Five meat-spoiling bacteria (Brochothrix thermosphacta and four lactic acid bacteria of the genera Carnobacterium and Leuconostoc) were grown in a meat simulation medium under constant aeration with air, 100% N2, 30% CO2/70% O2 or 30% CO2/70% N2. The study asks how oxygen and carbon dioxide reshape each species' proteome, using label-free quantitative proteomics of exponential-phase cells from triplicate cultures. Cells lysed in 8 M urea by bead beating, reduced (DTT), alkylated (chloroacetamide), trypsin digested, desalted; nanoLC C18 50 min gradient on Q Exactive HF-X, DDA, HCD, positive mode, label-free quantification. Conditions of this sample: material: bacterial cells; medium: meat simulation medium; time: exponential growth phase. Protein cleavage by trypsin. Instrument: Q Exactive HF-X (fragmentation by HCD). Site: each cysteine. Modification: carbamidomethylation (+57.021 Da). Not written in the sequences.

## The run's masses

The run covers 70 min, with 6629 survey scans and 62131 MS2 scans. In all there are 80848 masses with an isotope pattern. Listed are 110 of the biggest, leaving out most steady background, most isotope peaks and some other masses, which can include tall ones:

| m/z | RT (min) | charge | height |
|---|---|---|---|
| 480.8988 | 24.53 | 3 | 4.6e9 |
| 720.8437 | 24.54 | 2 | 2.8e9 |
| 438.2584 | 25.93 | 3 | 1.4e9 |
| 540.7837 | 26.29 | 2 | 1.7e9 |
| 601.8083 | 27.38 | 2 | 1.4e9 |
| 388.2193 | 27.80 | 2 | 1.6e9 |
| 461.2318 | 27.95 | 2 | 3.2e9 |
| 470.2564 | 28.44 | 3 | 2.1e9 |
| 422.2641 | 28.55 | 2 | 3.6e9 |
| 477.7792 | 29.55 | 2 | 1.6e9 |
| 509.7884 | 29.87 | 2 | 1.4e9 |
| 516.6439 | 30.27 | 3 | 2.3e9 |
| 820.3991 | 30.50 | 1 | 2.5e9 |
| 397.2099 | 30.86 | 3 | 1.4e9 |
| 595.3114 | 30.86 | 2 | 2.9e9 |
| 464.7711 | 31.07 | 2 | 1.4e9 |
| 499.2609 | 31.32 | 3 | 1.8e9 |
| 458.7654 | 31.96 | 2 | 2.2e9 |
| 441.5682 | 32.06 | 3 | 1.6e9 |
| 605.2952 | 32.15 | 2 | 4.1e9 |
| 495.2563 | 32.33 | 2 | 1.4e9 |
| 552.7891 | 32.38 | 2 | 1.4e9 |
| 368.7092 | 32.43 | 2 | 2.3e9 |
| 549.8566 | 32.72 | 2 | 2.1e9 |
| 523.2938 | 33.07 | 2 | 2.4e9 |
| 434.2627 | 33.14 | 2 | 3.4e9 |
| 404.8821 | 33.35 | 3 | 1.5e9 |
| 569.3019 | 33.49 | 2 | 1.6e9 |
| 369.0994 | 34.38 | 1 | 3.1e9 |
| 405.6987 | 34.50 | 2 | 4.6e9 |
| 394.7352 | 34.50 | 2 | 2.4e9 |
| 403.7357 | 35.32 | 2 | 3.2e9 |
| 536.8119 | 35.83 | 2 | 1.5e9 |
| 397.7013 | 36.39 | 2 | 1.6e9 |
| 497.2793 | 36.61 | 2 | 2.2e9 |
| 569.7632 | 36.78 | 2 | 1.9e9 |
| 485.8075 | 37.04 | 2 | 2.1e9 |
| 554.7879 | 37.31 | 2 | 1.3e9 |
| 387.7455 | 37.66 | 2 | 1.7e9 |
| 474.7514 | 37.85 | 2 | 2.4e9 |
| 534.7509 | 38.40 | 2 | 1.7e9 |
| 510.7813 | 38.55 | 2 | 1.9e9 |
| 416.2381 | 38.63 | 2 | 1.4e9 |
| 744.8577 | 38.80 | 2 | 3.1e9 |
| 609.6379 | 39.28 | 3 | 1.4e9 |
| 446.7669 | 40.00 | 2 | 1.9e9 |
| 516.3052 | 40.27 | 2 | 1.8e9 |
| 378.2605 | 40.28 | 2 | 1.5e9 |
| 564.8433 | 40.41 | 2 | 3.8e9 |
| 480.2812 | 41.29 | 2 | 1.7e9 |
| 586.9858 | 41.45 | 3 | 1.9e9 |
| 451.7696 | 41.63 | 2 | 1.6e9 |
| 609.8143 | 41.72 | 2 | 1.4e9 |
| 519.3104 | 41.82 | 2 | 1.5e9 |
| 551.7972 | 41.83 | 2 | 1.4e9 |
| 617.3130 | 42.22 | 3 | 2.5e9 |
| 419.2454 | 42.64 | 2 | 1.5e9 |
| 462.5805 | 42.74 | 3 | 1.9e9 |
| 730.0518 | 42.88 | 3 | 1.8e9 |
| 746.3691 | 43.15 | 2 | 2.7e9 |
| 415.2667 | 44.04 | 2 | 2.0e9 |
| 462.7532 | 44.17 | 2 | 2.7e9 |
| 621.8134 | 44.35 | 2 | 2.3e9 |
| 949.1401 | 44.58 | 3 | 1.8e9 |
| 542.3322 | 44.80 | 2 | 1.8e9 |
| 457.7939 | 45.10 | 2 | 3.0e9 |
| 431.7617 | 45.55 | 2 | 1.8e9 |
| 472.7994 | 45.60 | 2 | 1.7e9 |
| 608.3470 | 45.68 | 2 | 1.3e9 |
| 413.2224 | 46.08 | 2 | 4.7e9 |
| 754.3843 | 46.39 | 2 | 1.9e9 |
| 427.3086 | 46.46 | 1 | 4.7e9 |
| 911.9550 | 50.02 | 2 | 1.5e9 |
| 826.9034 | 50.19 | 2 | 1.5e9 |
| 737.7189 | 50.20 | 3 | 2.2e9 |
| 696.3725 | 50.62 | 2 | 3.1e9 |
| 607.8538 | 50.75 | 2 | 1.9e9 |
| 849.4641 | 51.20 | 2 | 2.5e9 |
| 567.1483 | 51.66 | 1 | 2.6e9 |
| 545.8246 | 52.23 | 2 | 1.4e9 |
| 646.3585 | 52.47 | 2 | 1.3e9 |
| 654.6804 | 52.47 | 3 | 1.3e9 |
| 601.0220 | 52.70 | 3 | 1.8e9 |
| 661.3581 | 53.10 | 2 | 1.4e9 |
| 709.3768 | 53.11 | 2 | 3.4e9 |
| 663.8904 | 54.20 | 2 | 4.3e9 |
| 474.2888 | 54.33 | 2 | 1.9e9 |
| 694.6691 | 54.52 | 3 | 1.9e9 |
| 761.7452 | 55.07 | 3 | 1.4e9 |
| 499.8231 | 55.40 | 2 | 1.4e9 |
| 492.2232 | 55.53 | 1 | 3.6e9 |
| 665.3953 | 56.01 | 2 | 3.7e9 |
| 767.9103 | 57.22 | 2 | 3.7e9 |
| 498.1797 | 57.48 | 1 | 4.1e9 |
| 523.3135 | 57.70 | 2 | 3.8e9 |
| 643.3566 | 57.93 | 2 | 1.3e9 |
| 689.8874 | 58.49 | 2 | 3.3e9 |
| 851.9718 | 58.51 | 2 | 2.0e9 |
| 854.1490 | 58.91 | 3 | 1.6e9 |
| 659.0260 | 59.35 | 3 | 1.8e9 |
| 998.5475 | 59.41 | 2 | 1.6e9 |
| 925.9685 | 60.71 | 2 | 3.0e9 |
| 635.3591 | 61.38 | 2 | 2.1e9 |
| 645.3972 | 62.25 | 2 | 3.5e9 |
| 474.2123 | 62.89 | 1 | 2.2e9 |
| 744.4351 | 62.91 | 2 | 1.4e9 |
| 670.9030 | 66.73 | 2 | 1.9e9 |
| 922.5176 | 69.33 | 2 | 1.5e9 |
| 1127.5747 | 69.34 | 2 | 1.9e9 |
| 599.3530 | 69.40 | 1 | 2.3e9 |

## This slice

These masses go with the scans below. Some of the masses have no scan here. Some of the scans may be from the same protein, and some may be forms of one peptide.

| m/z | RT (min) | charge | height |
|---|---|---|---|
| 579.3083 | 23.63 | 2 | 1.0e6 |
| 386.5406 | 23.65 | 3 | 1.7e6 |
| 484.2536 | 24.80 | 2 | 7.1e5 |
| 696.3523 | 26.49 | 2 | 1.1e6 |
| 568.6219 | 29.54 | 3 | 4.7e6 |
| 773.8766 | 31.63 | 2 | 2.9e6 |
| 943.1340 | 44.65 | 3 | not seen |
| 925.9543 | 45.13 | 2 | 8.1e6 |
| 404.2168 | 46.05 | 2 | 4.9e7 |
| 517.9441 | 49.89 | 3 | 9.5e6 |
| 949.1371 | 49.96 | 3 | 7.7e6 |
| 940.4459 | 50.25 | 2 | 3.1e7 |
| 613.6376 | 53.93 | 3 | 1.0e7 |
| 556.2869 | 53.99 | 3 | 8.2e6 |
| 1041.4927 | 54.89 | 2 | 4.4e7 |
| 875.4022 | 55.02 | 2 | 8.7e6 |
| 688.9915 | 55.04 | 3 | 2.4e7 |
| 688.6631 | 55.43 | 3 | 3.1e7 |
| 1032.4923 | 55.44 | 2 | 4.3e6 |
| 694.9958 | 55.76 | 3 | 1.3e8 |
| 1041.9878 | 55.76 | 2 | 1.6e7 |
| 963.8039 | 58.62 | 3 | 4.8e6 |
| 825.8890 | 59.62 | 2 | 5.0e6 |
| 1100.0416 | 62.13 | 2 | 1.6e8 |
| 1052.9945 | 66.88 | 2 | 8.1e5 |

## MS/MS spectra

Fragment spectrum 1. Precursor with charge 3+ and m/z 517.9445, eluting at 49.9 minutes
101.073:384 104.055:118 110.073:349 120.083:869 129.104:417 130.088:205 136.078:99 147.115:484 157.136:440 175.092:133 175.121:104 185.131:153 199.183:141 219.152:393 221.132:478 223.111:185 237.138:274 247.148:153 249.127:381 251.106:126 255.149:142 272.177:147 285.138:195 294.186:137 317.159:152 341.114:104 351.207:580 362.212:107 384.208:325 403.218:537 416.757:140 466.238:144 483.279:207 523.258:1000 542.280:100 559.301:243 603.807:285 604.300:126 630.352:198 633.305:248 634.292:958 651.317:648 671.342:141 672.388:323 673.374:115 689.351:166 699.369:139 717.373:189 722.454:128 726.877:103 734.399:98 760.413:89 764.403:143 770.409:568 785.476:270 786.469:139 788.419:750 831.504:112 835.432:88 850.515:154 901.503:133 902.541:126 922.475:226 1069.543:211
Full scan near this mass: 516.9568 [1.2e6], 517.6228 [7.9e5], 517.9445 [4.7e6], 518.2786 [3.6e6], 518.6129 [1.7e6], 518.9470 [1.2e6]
Annotation: [(147.115, "y1"), (294.186, "y2"), (351.207, "y3"), (466.238, "y4"), (523.258, "y5"), (651.317, "y6"), (764.403, "y7"), (922.475, "y9"), (1069.543, "y10"), (603.807, "y11++"), (726.877, "y13++"), (247.148, "b2"), (483.279, "b4"), (630.352, "b5"), (788.419, "b7"), (901.503, "b8"), (129.104, "y1-H2O"), (130.088, "y1-NH3"), (633.305, "y6-H2O"), (634.292, "y6-NH3"), (317.159, "y6-H2O++"), (699.369, "b6-H2O"), (770.409, "b7-H2O"), (219.152, "a2"), (157.136, "int(AI-CO)"), (185.131, "int(AI)"), (237.138, "int(VH)"), (285.138, "int(HF)"), (384.208, "int(FVH)"), (101.073, "immonium Q"), (110.073, "immonium H"), (120.083, "immonium F")]
Call: VFVHFSAIQGDGFK, high

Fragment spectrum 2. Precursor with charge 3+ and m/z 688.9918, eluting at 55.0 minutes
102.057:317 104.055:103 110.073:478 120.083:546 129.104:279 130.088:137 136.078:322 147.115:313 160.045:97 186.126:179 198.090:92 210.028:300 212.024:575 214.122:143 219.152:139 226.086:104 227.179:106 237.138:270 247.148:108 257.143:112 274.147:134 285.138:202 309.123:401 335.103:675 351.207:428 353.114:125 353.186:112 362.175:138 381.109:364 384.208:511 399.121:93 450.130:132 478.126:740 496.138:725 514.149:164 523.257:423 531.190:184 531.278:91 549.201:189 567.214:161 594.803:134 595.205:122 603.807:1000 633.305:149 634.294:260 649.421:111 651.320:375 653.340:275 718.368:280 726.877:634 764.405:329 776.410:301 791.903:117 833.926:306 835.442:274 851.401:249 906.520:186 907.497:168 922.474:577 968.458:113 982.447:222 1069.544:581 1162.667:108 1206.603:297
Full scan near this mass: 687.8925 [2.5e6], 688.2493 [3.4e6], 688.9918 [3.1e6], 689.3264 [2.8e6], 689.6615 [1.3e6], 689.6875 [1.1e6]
Compared with scan 1, the neutral mass is about 513.14 Da heavier. The peaks in common include that scan's y3, y5, y6, y7, y9, y10, y11++ and y13++.
Annotation: [(147.115, "y1"), (351.207, "y3"), (523.257, "y5"), (651.320, "y6"), (764.405, "y7"), (835.442, "y8"), (922.474, "y9"), (1069.544, "y10"), (1206.603, "y11"), (603.807, "y11++"), (653.340, "y12++"), (726.877, "y13++"), (776.410, "y14++"), (833.926, "y15++"), (968.458, "y18++"), (399.121, "b4"), (514.149, "b5"), (129.104, "y1-H2O"), (130.088, "y1-NH3"), (633.305, "y6-H2O"), (634.294, "y6-NH3"), (594.803, "y11-H2O++"), (718.368, "y13-NH3++"), (381.109, "b4-H2O"), (496.138, "b5-H2O"), (595.205, "b6-H2O"), (102.057, "a1"), (219.152, "int(VF-CO)"), (237.138, "int(VH)"), (247.148, "int(VF)"), (257.143, "int(HF-CO)"), (285.138, "int(HF)"), (362.175, "int(DVF)"), (384.208, "int(FVH)"), (531.278, "int(FVHF)"), (110.073, "immonium H"), (120.083, "immonium F")]
Call: EN[-17.0265]GDDVFVHFSAIQGDGFK, low

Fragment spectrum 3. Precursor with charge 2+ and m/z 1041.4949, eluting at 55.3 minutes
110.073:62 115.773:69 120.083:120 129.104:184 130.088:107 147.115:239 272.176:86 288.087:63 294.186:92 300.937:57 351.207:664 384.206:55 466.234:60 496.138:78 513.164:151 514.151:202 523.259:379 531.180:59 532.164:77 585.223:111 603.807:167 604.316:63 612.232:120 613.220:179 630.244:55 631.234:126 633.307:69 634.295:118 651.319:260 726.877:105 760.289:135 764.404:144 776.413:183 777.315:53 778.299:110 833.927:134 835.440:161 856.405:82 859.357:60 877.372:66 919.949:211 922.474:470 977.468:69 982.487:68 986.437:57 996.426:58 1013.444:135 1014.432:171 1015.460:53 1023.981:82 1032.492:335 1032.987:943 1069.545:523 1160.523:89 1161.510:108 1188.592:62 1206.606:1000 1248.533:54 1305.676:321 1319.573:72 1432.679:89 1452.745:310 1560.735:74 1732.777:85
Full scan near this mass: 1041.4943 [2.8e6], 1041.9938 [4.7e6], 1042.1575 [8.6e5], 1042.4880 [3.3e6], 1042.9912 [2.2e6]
Relative to scan 1, the neutral mass is about 530.16 Da heavier. Recurring here: that scan's y4, y5, y6, y7, y9, y10, y11++ and y13++. Moved by the same mass: that scan's b2 to 777.315 (b7 here), b4 to 1013.444 (b9 here), b5 to 1160.523 (b10 here).
Annotation: [(147.115, "y1"), (294.186, "y2"), (351.207, "y3"), (466.234, "y4"), (523.259, "y5"), (651.319, "y6"), (764.404, "y7"), (835.440, "y8"), (922.474, "y9"), (1069.545, "y10"), (1206.606, "y11"), (603.807, "y11++"), (1305.676, "y12"), (1452.745, "y13"), (726.877, "y13++"), (776.413, "y14++"), (833.927, "y15++"), (919.949, "y17++"), (531.180, "b5"), (630.244, "b6"), (777.315, "b7"), (1013.444, "b9"), (1160.523, "b10"), (129.104, "y1-H2O"), (130.088, "y1-NH3"), (633.307, "y6-H2O"), (634.295, "y6-NH3"), (1188.592, "y11-H2O"), (513.164, "b5-H2O"), (514.151, "b5-NH3"), (612.232, "b6-H2O"), (613.220, "b6-NH3"), (760.289, "b7-NH3"), (859.357, "b8-NH3"), (996.426, "b9-NH3"), (1032.492, "precursor-H2O++"), (1032.987, "precursor-NH3++"), (288.087, "int(GDD)"), (384.206, "int(FVH)"), (110.073, "immonium H"), (120.083, "immonium F")]
Call: ENGDDVFVHFSAIQGDGFK, high

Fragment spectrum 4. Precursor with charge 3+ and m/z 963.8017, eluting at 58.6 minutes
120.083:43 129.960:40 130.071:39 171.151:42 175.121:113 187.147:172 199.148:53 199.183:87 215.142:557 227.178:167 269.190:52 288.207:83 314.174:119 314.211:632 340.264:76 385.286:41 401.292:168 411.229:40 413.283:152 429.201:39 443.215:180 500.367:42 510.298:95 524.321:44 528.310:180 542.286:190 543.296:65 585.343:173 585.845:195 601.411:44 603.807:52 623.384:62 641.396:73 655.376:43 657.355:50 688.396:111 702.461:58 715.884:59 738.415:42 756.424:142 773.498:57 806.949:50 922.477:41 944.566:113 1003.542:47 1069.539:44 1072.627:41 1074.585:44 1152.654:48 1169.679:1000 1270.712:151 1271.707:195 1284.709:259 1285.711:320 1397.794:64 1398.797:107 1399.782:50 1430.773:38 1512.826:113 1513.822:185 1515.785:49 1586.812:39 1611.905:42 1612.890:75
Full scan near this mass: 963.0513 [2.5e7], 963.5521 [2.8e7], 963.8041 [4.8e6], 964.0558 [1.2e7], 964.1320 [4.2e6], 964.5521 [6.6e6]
Annotation: [(922.477, "y9"), (1069.539, "y10"), (603.807, "y11++"), (120.083, "immonium F")]
Call: GFGFIEREN[+0.9840]GDDVFVHFSAIQGDGFK, very low

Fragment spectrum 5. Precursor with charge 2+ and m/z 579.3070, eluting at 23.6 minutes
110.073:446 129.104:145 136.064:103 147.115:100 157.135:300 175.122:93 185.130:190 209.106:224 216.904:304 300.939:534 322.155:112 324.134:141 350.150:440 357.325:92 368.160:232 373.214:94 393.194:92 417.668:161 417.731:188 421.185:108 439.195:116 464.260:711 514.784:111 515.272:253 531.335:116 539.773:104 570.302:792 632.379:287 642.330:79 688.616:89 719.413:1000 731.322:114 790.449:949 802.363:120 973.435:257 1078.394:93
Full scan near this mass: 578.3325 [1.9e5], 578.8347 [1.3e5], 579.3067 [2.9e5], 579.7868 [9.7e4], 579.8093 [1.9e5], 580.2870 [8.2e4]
Annotation: [(175.122, "y1"), (531.335, "y5"), (632.379, "y6"), (719.413, "y7"), (790.449, "y8"), (464.260, "y9++"), (514.784, "y10++"), (368.160, "b3"), (439.195, "b4"), (350.150, "b3-H2O"), (421.185, "b4-H2O"), (570.302, "precursor-H2O++"), (157.135, "int(IA-CO)"), (185.130, "int(IA)"), (209.106, "int(HA)"), (110.073, "immonium H")]
Call: ETHASTATIAR, high

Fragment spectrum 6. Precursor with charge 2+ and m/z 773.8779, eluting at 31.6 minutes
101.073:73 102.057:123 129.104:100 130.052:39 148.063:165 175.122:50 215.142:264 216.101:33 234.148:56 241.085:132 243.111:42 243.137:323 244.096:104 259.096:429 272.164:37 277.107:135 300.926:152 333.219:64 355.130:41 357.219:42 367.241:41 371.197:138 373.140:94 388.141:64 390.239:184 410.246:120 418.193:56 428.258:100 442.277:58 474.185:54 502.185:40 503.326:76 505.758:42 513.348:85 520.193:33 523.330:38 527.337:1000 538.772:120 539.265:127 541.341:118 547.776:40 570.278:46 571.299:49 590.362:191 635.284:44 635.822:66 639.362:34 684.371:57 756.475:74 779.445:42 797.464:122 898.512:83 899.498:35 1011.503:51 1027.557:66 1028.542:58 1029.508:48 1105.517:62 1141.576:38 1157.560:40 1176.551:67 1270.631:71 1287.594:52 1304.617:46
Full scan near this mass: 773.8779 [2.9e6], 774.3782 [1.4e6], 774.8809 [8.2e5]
Annotation: [(148.063, "y1"), (277.107, "y2"), (520.193, "y4"), (1105.517, "y9"), (1176.551, "y10"), (1304.617, "y11"), (243.137, "b2"), (371.197, "b3"), (684.371, "b6"), (797.464, "b7"), (898.512, "b8"), (1027.557, "b9"), (571.299, "b10++"), (1270.631, "b11"), (635.822, "b11++"), (130.052, "y1-H2O"), (259.096, "y2-H2O"), (388.141, "y3-H2O"), (502.185, "y4-H2O"), (1287.594, "y11-NH3"), (779.445, "b7-H2O"), (215.142, "a2"), (355.130, "int(ENE-H2O)"), (373.140, "int(ENE)"), (474.185, "int(TENE)"), (101.073, "immonium Q"), (102.057, "immonium E")]
Call: IEQANKLTENEEE, high

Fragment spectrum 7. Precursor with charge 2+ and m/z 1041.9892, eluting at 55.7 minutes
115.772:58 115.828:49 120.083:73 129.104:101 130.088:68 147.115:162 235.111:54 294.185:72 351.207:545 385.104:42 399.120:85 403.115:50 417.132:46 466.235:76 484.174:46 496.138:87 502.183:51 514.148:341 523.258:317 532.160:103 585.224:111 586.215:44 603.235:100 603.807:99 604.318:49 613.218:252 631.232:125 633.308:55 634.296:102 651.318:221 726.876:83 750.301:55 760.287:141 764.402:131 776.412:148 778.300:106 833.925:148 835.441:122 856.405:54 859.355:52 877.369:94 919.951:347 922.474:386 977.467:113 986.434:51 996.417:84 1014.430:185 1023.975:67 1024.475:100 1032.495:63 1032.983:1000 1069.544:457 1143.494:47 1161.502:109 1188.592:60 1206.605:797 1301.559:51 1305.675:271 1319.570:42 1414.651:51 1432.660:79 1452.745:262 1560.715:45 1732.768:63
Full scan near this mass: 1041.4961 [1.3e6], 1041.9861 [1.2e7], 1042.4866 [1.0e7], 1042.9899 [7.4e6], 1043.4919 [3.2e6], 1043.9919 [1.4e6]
Compared with scan 3, this peptide measures about 0.99 Da heavier. Recurring here: that scan's y11, y11++, y12, y13, y13++, y14++, y15++ and y17++. Moved by the same mass: scan 3's b5 to 532.160, b6 to 631.232, b7 to 778.300, b9 to 1014.430, b10 to 1161.502.
Annotation: [(147.115, "y1"), (294.185, "y2"), (351.207, "y3"), (466.235, "y4"), (523.258, "y5"), (651.318, "y6"), (764.402, "y7"), (835.441, "y8"), (922.474, "y9"), (1069.544, "y10"), (1206.605, "y11"), (603.807, "y11++"), (1305.675, "y12"), (1452.745, "y13"), (726.876, "y13++"), (776.412, "y14++"), (833.925, "y15++"), (919.951, "y17++"), (977.467, "y18++"), (417.132, "b4"), (532.160, "b5"), (631.232, "b6"), (778.300, "b7"), (877.369, "b8"), (1014.430, "b9"), (1161.502, "b10"), (1319.570, "b12"), (1432.660, "b13"), (1560.715, "b14"), (1732.768, "b16"), (129.104, "y1-H2O"), (130.088, "y1-NH3"), (633.308, "y6-H2O"), (634.296, "y6-NH3"), (1188.592, "y11-H2O"), (399.120, "b4-H2O"), (514.148, "b5-H2O"), (613.218, "b6-H2O"), (760.287, "b7-H2O"), (859.355, "b8-H2O"), (996.417, "b9-H2O"), (1143.494, "b10-H2O"), (1301.559, "b12-H2O"), (1414.651, "b13-H2O"), (603.235, "a6"), (750.301, "a7"), (986.434, "a9"), (1032.983, "precursor-H2O++"), (235.111, "int(FS)"), (403.115, "int(N[+0.9840]GDD)"), (120.083, "immonium F")]
Call: EN[+0.9840]GDDVFVHFSAIQGDGFK, high

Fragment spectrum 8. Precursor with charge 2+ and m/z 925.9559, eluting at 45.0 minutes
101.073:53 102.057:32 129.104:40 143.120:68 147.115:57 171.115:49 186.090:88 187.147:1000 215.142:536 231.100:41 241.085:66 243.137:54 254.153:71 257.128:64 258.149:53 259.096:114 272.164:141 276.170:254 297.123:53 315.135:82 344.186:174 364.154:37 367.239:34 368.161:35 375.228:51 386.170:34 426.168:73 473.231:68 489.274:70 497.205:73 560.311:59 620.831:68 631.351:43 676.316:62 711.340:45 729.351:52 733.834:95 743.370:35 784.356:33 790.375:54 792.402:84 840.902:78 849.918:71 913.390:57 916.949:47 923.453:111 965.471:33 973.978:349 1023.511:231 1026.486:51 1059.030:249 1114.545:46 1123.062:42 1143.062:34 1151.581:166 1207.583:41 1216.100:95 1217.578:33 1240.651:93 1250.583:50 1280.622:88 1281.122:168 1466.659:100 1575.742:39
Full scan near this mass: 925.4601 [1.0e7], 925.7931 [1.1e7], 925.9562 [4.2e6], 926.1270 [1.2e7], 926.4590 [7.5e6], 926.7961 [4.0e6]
Annotation: [(276.170, "y2"), (784.356, "y6"), (1026.486, "y8"), (1250.583, "y10"), (676.316, "y11++"), (171.115, "b2"), (272.164, "b3"), (254.153, "b3-H2O"), (367.239, "b4-H2O"), (143.120, "a2"), (916.949, "precursor-NH3++"), (102.057, "immonium E")]
Call: GITINTSHIEYETDTR with an M+1 precursor, medium
Likely interfering peptide: TLEEGQAVTFDVEDGNRGPQAANVEK [z=3] - y1 147.115, b2 215.142, b3 344.186, y3 375.228, b4 473.231, y4 489.274, y5 560.311, y6 631.351, b7 729.351, y12 1240.651

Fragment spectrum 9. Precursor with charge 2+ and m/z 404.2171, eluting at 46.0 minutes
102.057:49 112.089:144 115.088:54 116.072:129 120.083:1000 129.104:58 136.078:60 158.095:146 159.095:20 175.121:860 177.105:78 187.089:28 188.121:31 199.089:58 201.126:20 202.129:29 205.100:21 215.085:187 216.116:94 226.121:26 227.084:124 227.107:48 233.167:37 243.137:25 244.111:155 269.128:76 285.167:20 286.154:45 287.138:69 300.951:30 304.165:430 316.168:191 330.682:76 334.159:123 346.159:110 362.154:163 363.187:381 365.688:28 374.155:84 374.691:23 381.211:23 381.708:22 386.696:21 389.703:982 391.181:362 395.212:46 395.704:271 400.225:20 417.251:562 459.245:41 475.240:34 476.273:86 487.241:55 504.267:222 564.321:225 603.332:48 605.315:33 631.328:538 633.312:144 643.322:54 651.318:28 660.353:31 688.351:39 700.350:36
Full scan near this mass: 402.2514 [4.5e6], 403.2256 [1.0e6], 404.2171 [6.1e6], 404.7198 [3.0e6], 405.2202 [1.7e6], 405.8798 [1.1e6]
Annotation: -
Call: not identified

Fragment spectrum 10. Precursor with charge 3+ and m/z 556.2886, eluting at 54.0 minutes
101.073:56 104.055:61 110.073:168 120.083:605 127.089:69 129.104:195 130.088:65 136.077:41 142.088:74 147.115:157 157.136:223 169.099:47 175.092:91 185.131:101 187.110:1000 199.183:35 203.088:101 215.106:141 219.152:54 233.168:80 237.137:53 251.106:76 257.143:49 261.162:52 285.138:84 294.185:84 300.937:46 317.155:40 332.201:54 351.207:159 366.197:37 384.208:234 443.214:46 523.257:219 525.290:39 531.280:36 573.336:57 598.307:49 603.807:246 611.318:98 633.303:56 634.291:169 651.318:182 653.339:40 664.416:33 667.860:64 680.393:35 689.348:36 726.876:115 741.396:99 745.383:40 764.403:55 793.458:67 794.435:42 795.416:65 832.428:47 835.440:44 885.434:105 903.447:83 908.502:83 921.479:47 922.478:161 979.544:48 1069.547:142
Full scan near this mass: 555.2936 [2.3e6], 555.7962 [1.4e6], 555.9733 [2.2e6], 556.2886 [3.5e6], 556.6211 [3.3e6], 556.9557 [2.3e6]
Relative to scan 1, the neutral mass is about 115.03 Da heavier. Recurring here: scan 1's y3, y5, y6, y7, y9, y10, y11++ and y13++. Shifted by that mass: that scan's b4 to 598.307 (b5 here), b5 to 745.383 (b6 here), b7 to 903.447 (b8 here).
Annotation: [(147.115, "y1"), (294.185, "y2"), (351.207, "y3"), (523.257, "y5"), (651.318, "y6"), (764.403, "y7"), (835.440, "y8"), (922.478, "y9"), (1069.547, "y10"), (603.807, "y11++"), (653.339, "y12++"), (726.876, "y13++"), (215.106, "b2"), (598.307, "b5"), (745.383, "b6"), (903.447, "b8"), (129.104, "y1-H2O"), (130.088, "y1-NH3"), (633.303, "y6-H2O"), (634.291, "y6-NH3"), (317.155, "y6-H2O++"), (885.434, "b8-H2O"), (187.110, "a2"), (157.136, "int(AI-CO)"), (185.131, "int(AI)"), (237.137, "int(VH)"), (257.143, "int(HF-CO)"), (285.138, "int(HF)"), (384.208, "int(FVH)"), (531.280, "int(FVHF)"), (101.073, "immonium Q"), (110.073, "immonium H"), (120.083, "immonium F")]
Call: DVFVHFSAIQGDGFK, high

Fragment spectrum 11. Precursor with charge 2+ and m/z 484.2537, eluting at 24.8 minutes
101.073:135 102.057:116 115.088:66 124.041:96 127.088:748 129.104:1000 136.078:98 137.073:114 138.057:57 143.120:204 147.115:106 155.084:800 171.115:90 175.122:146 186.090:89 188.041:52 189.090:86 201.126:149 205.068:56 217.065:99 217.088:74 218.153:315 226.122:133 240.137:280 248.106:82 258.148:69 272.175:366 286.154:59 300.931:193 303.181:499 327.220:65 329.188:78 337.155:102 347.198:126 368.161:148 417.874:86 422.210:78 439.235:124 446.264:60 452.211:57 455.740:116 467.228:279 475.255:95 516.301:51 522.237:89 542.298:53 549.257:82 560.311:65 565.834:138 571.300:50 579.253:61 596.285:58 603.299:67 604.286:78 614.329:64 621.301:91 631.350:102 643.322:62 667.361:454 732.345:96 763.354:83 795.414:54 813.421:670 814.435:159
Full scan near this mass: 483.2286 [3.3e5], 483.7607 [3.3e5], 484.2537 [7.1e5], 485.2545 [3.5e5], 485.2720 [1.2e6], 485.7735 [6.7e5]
Annotation: [(218.153, "y2"), (347.198, "y3"), (446.264, "y4"), (560.311, "y5"), (631.350, "y6"), (813.421, "y8"), (455.740, "y9++"), (155.084, "b2"), (337.155, "b4"), (522.237, "b6"), (621.301, "b7"), (201.126, "y2-NH3"), (329.188, "y3-H2O"), (542.298, "y5-H2O"), (795.414, "y8-H2O"), (137.073, "b2-H2O"), (248.106, "b3-H2O"), (603.299, "b7-H2O"), (604.286, "b7-NH3"), (732.345, "b8-H2O"), (127.088, "a2"), (368.161, "int(Q[-17.0265]AAN)"), (102.057, "immonium E")]
Call: GPQ[-17.0265]AANVEKA, medium

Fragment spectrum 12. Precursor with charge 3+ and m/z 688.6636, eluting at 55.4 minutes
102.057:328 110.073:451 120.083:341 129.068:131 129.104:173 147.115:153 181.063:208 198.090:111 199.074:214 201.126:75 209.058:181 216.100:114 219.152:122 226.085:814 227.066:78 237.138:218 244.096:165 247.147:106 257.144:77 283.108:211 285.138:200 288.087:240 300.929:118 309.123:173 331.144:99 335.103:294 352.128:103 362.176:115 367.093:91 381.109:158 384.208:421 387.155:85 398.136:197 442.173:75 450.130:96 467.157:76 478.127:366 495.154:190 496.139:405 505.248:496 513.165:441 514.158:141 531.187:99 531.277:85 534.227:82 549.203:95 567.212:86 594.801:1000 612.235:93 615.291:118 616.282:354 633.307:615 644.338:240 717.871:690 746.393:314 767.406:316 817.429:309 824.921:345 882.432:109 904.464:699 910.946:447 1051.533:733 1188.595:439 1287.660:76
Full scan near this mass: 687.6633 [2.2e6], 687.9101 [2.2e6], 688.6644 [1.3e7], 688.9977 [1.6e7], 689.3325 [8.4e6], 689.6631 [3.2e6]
Compared with scan 3, this peptide measures about 18.01 Da lighter. Shared peaks include scan 3's y1. Shifted by that mass: that scan's y5 to 505.248, y6 to 633.307, y7 to 746.393, y8 to 817.429, y9 to 904.464.
Annotation: [(147.115, "y1"), (505.248, "y5"), (633.307, "y6"), (746.393, "y7"), (817.429, "y8"), (904.464, "y9"), (1051.533, "y10"), (1188.595, "y11"), (594.801, "y11++"), (1287.660, "y12"), (644.338, "y12++"), (717.871, "y13++"), (767.406, "y14++"), (824.921, "y15++"), (882.432, "y16++"), (910.946, "y17++"), (244.096, "b2"), (129.104, "y1-H2O"), (615.291, "y6-H2O"), (616.282, "y6-NH3"), (226.085, "b2-H2O"), (227.066, "b2-NH3"), (283.108, "b3-H2O"), (398.136, "b4-H2O"), (513.165, "b5-H2O"), (612.235, "b6-H2O"), (102.057, "a1"), (216.100, "a2"), (219.152, "int(VF-CO)"), (237.138, "int(VH)"), (247.147, "int(VF)"), (257.144, "int(HF-CO)"), (285.138, "int(HF)"), (288.087, "int(GDD)"), (362.176, "int(DVF)"), (384.208, "int(FVH)"), (387.155, "int(GDDV)"), (531.277, "int(FVHF)"), (110.073, "immonium H"), (120.083, "immonium F")]
Call: ENGDDVFVHFSAIQGD[-18.0106]GFK, fairly high

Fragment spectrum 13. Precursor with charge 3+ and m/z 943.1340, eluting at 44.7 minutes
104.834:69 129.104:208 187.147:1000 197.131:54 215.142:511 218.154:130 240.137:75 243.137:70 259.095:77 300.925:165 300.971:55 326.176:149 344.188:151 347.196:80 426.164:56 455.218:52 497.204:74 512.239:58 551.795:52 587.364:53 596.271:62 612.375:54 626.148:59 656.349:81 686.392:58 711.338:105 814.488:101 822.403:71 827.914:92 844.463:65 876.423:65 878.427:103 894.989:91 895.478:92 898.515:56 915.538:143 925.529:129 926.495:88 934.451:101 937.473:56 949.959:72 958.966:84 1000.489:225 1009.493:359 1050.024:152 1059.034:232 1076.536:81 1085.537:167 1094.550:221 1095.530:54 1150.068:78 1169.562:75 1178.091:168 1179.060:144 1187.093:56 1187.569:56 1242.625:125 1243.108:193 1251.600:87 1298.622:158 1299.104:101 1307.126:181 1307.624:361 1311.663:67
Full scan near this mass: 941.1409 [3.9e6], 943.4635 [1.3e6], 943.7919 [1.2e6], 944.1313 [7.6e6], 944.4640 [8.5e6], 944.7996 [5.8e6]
Annotation: [(218.154, "y2"), (347.196, "y3"), (1311.663, "y13"), (656.349, "y13++"), (827.914, "y16++"), (876.423, "y17++"), (949.959, "y18++"), (1000.489, "y19++"), (1050.024, "y20++"), (1085.537, "y21++"), (1178.091, "y23++"), (1242.625, "y24++"), (1307.126, "y25++"), (215.142, "b2"), (344.188, "b3"), (1076.536, "b10"), (1169.562, "y23-NH3++"), (1298.622, "y25-NH3++"), (197.131, "b2-H2O"), (326.176, "b3-H2O"), (455.218, "b4-H2O"), (512.239, "b5-H2O"), (711.338, "b7-H2O"), (187.147, "a2"), (937.473, "precursor-NH3+++"), (243.137, "int(LE)"), (259.095, "int(EE)"), (1307.624, "y25++ isotope")]
Call: TLEEGQAVTFD[-18.0106]VEDGNRGPQAANVEKA, very low

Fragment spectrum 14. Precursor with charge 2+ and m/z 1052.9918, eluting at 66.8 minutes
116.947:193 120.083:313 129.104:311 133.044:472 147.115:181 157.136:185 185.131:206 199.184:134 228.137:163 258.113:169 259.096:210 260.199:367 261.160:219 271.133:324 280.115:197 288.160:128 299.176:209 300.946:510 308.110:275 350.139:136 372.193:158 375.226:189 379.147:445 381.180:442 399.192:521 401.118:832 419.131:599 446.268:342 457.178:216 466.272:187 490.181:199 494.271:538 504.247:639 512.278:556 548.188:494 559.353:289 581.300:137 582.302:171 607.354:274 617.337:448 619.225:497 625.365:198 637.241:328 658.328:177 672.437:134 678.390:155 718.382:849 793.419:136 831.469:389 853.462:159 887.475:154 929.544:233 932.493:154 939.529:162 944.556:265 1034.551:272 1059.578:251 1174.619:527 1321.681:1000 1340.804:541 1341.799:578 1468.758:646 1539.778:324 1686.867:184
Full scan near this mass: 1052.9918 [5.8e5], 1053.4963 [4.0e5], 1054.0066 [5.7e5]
Annotation: [(147.115, "y1"), (261.160, "y2"), (504.247, "y4"), (617.337, "y5"), (718.382, "y6"), (831.469, "y7"), (944.556, "y8"), (1059.578, "y9"), (1174.619, "y10"), (1321.681, "y11"), (1468.758, "y12"), (1539.778, "y13"), (1686.867, "y14"), (259.096, "b2"), (419.131, "b3"), (637.241, "b5"), (129.104, "y1-H2O"), (372.193, "y3-H2O"), (401.118, "b3-H2O"), (548.188, "b4-H2O"), (619.225, "b5-H2O"), (228.137, "int(LN)"), (280.115, "int(CF-CO)"), (308.110, "int(CF)"), (379.147, "int(CFA)"), (120.083, "immonium F"), (133.044, "immonium C(cam)")]
Call: EECFAFFDDLLTLNENK, high

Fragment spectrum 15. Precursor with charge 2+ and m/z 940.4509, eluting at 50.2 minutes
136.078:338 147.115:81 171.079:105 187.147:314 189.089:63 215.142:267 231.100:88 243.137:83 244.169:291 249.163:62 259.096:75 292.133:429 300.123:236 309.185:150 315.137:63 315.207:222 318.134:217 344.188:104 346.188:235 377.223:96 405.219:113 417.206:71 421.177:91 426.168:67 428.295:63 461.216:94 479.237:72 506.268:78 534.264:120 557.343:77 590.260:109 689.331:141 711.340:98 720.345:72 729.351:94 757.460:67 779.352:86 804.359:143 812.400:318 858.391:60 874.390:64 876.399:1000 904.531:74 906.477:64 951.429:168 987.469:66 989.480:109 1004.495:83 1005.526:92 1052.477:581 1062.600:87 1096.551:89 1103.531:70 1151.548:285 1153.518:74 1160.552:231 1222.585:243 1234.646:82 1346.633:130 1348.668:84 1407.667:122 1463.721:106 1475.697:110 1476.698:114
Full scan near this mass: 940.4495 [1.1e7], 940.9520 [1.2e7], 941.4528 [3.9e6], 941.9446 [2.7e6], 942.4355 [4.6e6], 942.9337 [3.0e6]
Annotation: [(346.188, "y3"), (461.216, "y4"), (590.260, "y5"), (689.331, "y6"), (804.359, "y7"), (951.429, "y8"), (1052.477, "y9"), (1151.548, "y10"), (1222.585, "y11"), (1407.667, "y13"), (215.142, "b2"), (344.188, "b3"), (729.351, "b7"), (711.340, "b7-H2O"), (187.147, "a2"), (315.137, "int(EGQ)")]
Call: TLEEGQAVTFDVEDGNR, high

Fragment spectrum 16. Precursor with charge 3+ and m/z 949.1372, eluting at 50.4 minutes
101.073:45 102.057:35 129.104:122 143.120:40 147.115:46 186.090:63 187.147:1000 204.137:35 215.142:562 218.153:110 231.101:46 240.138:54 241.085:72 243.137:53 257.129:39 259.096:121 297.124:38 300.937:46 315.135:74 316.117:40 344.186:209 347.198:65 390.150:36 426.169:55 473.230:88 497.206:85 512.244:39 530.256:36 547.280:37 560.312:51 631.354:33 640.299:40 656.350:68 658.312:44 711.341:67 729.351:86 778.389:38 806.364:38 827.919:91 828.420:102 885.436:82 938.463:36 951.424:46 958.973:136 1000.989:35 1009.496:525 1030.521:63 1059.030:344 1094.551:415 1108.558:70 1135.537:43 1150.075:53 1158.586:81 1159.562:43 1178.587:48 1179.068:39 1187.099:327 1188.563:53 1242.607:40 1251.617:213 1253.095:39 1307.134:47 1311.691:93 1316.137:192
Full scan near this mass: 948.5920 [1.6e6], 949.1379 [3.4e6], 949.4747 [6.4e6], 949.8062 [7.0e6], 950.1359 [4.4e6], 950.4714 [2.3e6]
Compared with scan 15, this peptide measures about 965.50 Da heavier. Recurring here: scan 15's b2, b3 and b7. Shifted by that mass: that scan's y3 to 1311.691 (y13 here).
Annotation: [(218.153, "y2"), (347.198, "y3"), (560.312, "y5"), (631.354, "y6"), (1311.691, "y13"), (656.350, "y13++"), (778.389, "y15++"), (827.919, "y16++"), (885.436, "y17++"), (958.973, "y18++"), (1009.496, "y19++"), (1059.030, "y20++"), (1094.551, "y21++"), (1158.586, "y22++"), (1187.099, "y23++"), (1251.617, "y24++"), (1316.137, "y25++"), (215.142, "b2"), (344.186, "b3"), (473.230, "b4"), (530.256, "b5"), (658.312, "b6"), (729.351, "b7"), (828.420, "b8"), (1000.989, "y19-NH3++"), (1150.075, "y22-NH3++"), (1178.587, "y23-NH3++"), (1242.607, "y24-H2O++"), (1307.134, "y25-H2O++"), (512.244, "b5-H2O"), (640.299, "b6-H2O"), (711.341, "b7-H2O"), (187.147, "a2"), (186.090, "int(GQ)"), (231.101, "int(EE-CO)"), (241.085, "int(EE-H2O)"), (243.137, "int(LE)"), (257.129, "int(GQA)"), (259.096, "int(EE)"), (297.124, "int(EGQ-H2O)"), (315.135, "int(EGQ)"), (316.117, "int(EEG)"), (101.073, "immonium Q"), (102.057, "immonium E")]
Call: TLEEGQAVTFDVEDGNRGPQAANVEKA, high

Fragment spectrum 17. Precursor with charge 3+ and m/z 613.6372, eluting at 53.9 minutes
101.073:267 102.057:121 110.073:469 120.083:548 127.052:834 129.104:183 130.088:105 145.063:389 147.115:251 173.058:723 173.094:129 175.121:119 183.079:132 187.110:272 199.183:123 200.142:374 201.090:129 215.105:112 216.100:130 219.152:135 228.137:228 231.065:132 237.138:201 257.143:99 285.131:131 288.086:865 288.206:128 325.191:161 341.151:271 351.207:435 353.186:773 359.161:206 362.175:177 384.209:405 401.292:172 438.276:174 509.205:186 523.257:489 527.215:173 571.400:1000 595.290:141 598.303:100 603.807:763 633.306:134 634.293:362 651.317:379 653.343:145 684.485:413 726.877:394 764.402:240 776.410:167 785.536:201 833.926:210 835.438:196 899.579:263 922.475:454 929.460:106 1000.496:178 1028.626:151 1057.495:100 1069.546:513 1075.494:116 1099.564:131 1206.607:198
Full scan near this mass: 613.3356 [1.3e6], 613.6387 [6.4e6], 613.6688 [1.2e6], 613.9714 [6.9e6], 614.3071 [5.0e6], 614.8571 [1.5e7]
Compared with scan 10, the neutral mass is about 172.05 Da heavier. The peaks in common include scan 10's y6, y7, y8, y9, y10, y11++, y12++ and y13++. Shifted by that mass: scan 10's b8 to 1075.494 (b10 here).
Annotation: [(147.115, "y1"), (351.207, "y3"), (523.257, "y5"), (651.317, "y6"), (764.402, "y7"), (835.438, "y8"), (922.475, "y9"), (1069.546, "y10"), (1206.607, "y11"), (603.807, "y11++"), (653.343, "y12++"), (726.877, "y13++"), (776.410, "y14++"), (833.926, "y15++"), (173.058, "b2"), (288.086, "b3"), (1075.494, "b10"), (129.104, "y1-H2O"), (130.088, "y1-NH3"), (633.306, "y6-H2O"), (634.293, "y6-NH3"), (595.290, "y11-NH3++"), (1057.495, "b10-H2O"), (145.063, "a2"), (187.110, "int(DV-CO)"), (215.105, "int(DV)"), (231.065, "int(DD)"), (237.138, "int(VH)"), (362.175, "int(DVF)"), (384.209, "int(FVH)"), (101.073, "immonium Q"), (110.073, "immonium H"), (120.083, "immonium F")]
Call: GDDVFVHFSAIQGDGFK, high

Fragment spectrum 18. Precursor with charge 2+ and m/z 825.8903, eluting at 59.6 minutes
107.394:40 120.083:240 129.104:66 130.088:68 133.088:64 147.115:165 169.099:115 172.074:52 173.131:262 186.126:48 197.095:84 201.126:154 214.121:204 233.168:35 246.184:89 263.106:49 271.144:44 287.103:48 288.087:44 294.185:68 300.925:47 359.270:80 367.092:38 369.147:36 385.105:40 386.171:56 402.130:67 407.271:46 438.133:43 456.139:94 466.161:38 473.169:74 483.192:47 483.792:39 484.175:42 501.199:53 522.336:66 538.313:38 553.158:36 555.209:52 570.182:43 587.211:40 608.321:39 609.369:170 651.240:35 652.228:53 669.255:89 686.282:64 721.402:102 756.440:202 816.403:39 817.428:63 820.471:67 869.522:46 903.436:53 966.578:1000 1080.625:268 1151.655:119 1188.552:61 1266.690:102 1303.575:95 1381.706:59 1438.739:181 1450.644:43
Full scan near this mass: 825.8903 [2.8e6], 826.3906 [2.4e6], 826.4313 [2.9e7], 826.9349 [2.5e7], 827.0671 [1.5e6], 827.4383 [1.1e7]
Annotation: [(147.115, "y1"), (294.185, "y2"), (407.271, "y3"), (538.313, "y4"), (816.403, "y6"), (903.436, "y7"), (1188.552, "y10"), (1303.575, "y11"), (1450.644, "y12"), (201.126, "b2"), (129.104, "y1-H2O"), (130.088, "y1-NH3"), (173.131, "a2"), (287.103, "int(DGN)"), (120.083, "immonium F")]
Call: SLFDGNNSYDMLFK, high
Likely interfering peptide: VNGDDANPIFSYLVK [z=2] - b2 214.121, y2 246.184, b3 271.144, y3 359.270, b4 386.171, b5 501.199, y4 522.336, y5 609.369, b7 686.282, y6 756.440, y7 869.522, y8 966.578, y9 1080.625, y10 1151.655, y11 1266.690, y13 1438.739

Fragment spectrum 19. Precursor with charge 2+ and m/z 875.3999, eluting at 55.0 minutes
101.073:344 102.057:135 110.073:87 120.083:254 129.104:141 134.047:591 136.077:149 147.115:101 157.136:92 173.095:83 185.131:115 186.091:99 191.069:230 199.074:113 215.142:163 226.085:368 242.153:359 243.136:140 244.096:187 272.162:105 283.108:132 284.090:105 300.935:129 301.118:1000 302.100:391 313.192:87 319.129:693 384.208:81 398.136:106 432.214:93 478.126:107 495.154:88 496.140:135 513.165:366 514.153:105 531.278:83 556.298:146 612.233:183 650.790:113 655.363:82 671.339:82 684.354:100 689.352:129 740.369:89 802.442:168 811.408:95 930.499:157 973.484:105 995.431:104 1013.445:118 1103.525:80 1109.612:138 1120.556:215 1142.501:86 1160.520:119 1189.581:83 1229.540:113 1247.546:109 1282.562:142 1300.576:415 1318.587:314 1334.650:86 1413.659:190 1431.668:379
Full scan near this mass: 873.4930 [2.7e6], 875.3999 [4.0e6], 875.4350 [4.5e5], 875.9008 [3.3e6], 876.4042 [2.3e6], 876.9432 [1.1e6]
Compared with scan 3, this peptide measures about 332.19 Da lighter. Shared peaks include scan 3's b9 and b10. Moved by the same mass: scan 3's y4 to 134.047 (y1 here), y5 to 191.069 (y2 here), y6 to 319.129 (y3 here), y7 to 432.214 (y4 here), y12 to 973.484 (y9 here).
Annotation: [(134.047, "y1"), (191.069, "y2"), (319.129, "y3"), (432.214, "y4"), (973.484, "y9"), (1120.556, "y10"), (1334.650, "y12"), (244.096, "b2"), (301.118, "b3"), (1013.445, "b9"), (1160.520, "b10"), (1247.546, "b11"), (1318.587, "b12"), (1431.668, "b13"), (302.100, "y3-NH3"), (1103.525, "y10-NH3"), (226.085, "b2-H2O"), (283.108, "b3-H2O"), (284.090, "b3-NH3"), (398.136, "b4-H2O"), (513.165, "b5-H2O"), (514.153, "b5-NH3"), (612.233, "b6-H2O"), (995.431, "b9-H2O"), (1142.501, "b10-H2O"), (1229.540, "b11-H2O"), (1300.576, "b12-H2O"), (650.790, "b12-H2O++"), (1413.659, "b13-H2O"), (102.057, "a1"), (157.136, "int(AI-CO)"), (185.131, "int(AI)"), (186.091, "int(QG)"), (242.153, "int(IQ)"), (272.162, "int(SAI)"), (313.192, "int(AIQ)"), (384.208, "int(FVH)"), (531.278, "int(FVHF)"), (101.073, "immonium Q"), (110.073, "immonium H"), (120.083, "immonium F")]
Call: ENGDDVFVHFSAIQGD, high

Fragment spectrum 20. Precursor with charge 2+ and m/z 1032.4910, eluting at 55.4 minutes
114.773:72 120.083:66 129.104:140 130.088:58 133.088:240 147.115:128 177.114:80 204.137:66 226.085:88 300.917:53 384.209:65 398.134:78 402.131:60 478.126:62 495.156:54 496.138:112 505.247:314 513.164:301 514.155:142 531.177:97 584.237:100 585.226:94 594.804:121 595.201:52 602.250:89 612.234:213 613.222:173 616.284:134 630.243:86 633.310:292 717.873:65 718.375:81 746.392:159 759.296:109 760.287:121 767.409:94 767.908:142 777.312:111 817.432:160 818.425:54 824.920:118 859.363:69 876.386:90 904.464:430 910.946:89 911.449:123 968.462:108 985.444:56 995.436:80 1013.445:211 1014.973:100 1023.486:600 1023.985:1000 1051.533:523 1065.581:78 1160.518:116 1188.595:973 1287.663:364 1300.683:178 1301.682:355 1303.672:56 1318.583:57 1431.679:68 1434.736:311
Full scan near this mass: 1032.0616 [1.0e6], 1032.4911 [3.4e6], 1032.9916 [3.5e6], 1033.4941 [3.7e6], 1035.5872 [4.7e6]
The same neutral mass as scan 12, in a different charge state and at about the same time. Recurring here: scan 12's y10, y11, y11++, y12, y13++, y14++, y15++ and y17++.
Annotation: [(147.115, "y1"), (505.247, "y5"), (633.310, "y6"), (746.392, "y7"), (817.432, "y8"), (904.464, "y9"), (1051.533, "y10"), (1188.595, "y11"), (594.804, "y11++"), (1287.663, "y12"), (1434.736, "y13"), (717.873, "y13++"), (767.409, "y14++"), (824.920, "y15++"), (910.946, "y17++"), (531.177, "b5"), (630.243, "b6"), (777.312, "b7"), (876.386, "b8"), (1013.445, "b9"), (1160.518, "b10"), (1318.583, "b12"), (1431.679, "b13"), (129.104, "y1-H2O"), (130.088, "y1-NH3"), (616.284, "y6-NH3"), (226.085, "b2-H2O"), (398.134, "b4-H2O"), (513.164, "b5-H2O"), (514.155, "b5-NH3"), (612.234, "b6-H2O"), (613.222, "b6-NH3"), (759.296, "b7-H2O"), (760.287, "b7-NH3"), (859.363, "b8-NH3"), (995.436, "b9-H2O"), (602.250, "a6"), (985.444, "a9"), (1023.486, "precursor-H2O++"), (1023.985, "precursor-NH3++"), (384.209, "int(FVH)"), (402.131, "int(NGDD)"), (120.083, "immonium F"), (718.375, "y13++ isotope"), (767.908, "y14++ isotope"), (911.449, "y17++ isotope")]
Call: ENGDDVFVHFSAIQGD[-18.0106]GFK, fairly high

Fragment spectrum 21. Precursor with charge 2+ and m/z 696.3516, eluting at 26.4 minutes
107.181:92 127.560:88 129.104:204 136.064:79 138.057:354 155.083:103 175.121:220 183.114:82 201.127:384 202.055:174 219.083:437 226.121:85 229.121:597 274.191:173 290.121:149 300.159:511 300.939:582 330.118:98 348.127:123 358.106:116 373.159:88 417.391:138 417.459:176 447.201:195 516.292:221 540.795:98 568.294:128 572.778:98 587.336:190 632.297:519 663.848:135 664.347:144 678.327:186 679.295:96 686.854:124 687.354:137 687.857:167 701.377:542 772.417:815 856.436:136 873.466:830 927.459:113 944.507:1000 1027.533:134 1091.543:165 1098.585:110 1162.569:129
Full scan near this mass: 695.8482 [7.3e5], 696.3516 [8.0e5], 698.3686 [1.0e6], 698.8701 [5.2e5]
Annotation: -
Call: unassigned

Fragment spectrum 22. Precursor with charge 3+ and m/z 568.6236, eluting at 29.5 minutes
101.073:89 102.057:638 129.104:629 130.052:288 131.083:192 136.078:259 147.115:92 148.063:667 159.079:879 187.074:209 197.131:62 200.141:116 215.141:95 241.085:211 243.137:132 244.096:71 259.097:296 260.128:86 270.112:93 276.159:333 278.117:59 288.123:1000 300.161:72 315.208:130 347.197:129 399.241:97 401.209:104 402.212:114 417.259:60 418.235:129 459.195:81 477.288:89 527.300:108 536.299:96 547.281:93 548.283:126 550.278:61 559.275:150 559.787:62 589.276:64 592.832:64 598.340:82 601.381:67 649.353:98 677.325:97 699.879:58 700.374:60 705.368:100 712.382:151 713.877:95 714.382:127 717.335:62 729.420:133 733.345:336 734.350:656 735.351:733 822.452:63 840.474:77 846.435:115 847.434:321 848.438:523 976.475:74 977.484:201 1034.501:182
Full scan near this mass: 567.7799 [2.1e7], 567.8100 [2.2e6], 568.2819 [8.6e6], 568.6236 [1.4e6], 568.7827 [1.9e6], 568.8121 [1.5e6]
Annotation: [(148.063, "y1"), (717.335, "y12++"), (399.241, "b3"), (527.300, "b4"), (598.340, "b5"), (712.382, "b6"), (840.474, "b7"), (477.288, "b8++"), (649.353, "b11++"), (713.877, "b12++"), (130.052, "y1-H2O"), (259.097, "y2-H2O"), (705.368, "b12-NH3++"), (101.073, "immonium Q"), (102.057, "immonium E"), (714.382, "b12++ isotope")]
Call: RIEQANKLTENEEE with an M+1 precursor, high

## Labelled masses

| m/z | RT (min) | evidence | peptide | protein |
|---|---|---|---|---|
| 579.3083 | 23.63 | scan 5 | ETHASTATIAR | YerC/YecD family TrpR-related protein (A0AAW9K2F3) |
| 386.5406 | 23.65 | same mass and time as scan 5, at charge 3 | ETHASTATIAR | YerC/YecD family TrpR-related protein (A0AAW9K2F3) |
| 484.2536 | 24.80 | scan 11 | GPQ[-17.0265]AANVEKA (uncertain) | Cold-shock protein (A0AAW9K9G6), if the peptide is right |
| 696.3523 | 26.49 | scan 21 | no label | - |
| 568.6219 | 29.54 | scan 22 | RIEQANKLTENEEE with an M+1 precursor | YerC/YecD family TrpR-related protein (A0AAW9K2F3) |
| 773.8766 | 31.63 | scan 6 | IEQANKLTENEEE | YerC/YecD family TrpR-related protein (A0AAW9K2F3) |
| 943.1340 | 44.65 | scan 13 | TLEEGQAVTFD[-18.0106]VEDGNRGPQAANVEKA (only a guess) | Cold-shock protein (A0AAW9K9G6), if the peptide is right |
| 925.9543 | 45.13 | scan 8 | GITINTSHIEYETDTR with an M+1 precursor (uncertain) | tuf, if the peptide is right |
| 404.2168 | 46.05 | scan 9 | no label | - |
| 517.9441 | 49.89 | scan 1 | VFVHFSAIQGDGFK | Cold-shock protein (A0AAW9K9G6) |
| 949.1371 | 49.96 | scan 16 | TLEEGQAVTFDVEDGNRGPQAANVEKA | Cold-shock protein (A0AAW9K9G6) |
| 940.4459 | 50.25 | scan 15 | TLEEGQAVTFDVEDGNR | Cold-shock protein (A0AAW9K9G6) |
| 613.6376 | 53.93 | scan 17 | GDDVFVHFSAIQGDGFK | Cold-shock protein (A0AAW9K9G6) |
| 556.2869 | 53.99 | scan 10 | DVFVHFSAIQGDGFK | Cold-shock protein (A0AAW9K9G6) |
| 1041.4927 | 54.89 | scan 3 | ENGDDVFVHFSAIQGDGFK | Cold-shock protein (A0AAW9K9G6) |
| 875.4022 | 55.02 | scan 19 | ENGDDVFVHFSAIQGD | Cold-shock protein (A0AAW9K9G6) |
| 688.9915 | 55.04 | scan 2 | EN[-17.0265]GDDVFVHFSAIQGDGFK (uncertain) | Cold-shock protein (A0AAW9K9G6), if the peptide is right |
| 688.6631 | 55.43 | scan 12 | ENGDDVFVHFSAIQGD[-18.0106]GFK | Cold-shock protein (A0AAW9K9G6) |
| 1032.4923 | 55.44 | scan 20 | ENGDDVFVHFSAIQGD[-18.0106]GFK | Cold-shock protein (A0AAW9K9G6) |
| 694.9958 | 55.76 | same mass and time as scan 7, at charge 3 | EN[+0.9840]GDDVFVHFSAIQGDGFK | Cold-shock protein (A0AAW9K9G6) |
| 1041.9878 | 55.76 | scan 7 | EN[+0.9840]GDDVFVHFSAIQGDGFK | Cold-shock protein (A0AAW9K9G6) |
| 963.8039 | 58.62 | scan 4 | GFGFIEREN[+0.9840]GDDVFVHFSAIQGDGFK (only a guess) | Cold-shock protein (A0AAW9K9G6), if the peptide is right |
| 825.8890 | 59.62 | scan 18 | SLFDGNNSYDMLFK | YerC/YecD family TrpR-related protein (A0AAW9K2F3) |
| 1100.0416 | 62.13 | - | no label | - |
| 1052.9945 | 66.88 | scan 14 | EECFAFFDDLLTLNENK | YerC/YecD family TrpR-related protein (A0AAW9K2F3) |

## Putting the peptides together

- Scans 1, 3, 7, 10, 12, 15, 16, 17, 19 and 20: 7 peptides of Cold-shock protein (RAK27_16310, A0AAW9K9G6). These scans cover residues 21-66 of its 66 residues. Scans 2, 4, 11 and 13 may belong here too.
- Scans 5, 6, 14, 18 and 22: 5 peptides of YerC/YecD family TrpR-related protein (RAK27_09615, A0AAW9K2F3). These scans cover residues 25-41, 65-75 and 79-106 of its 106 residues.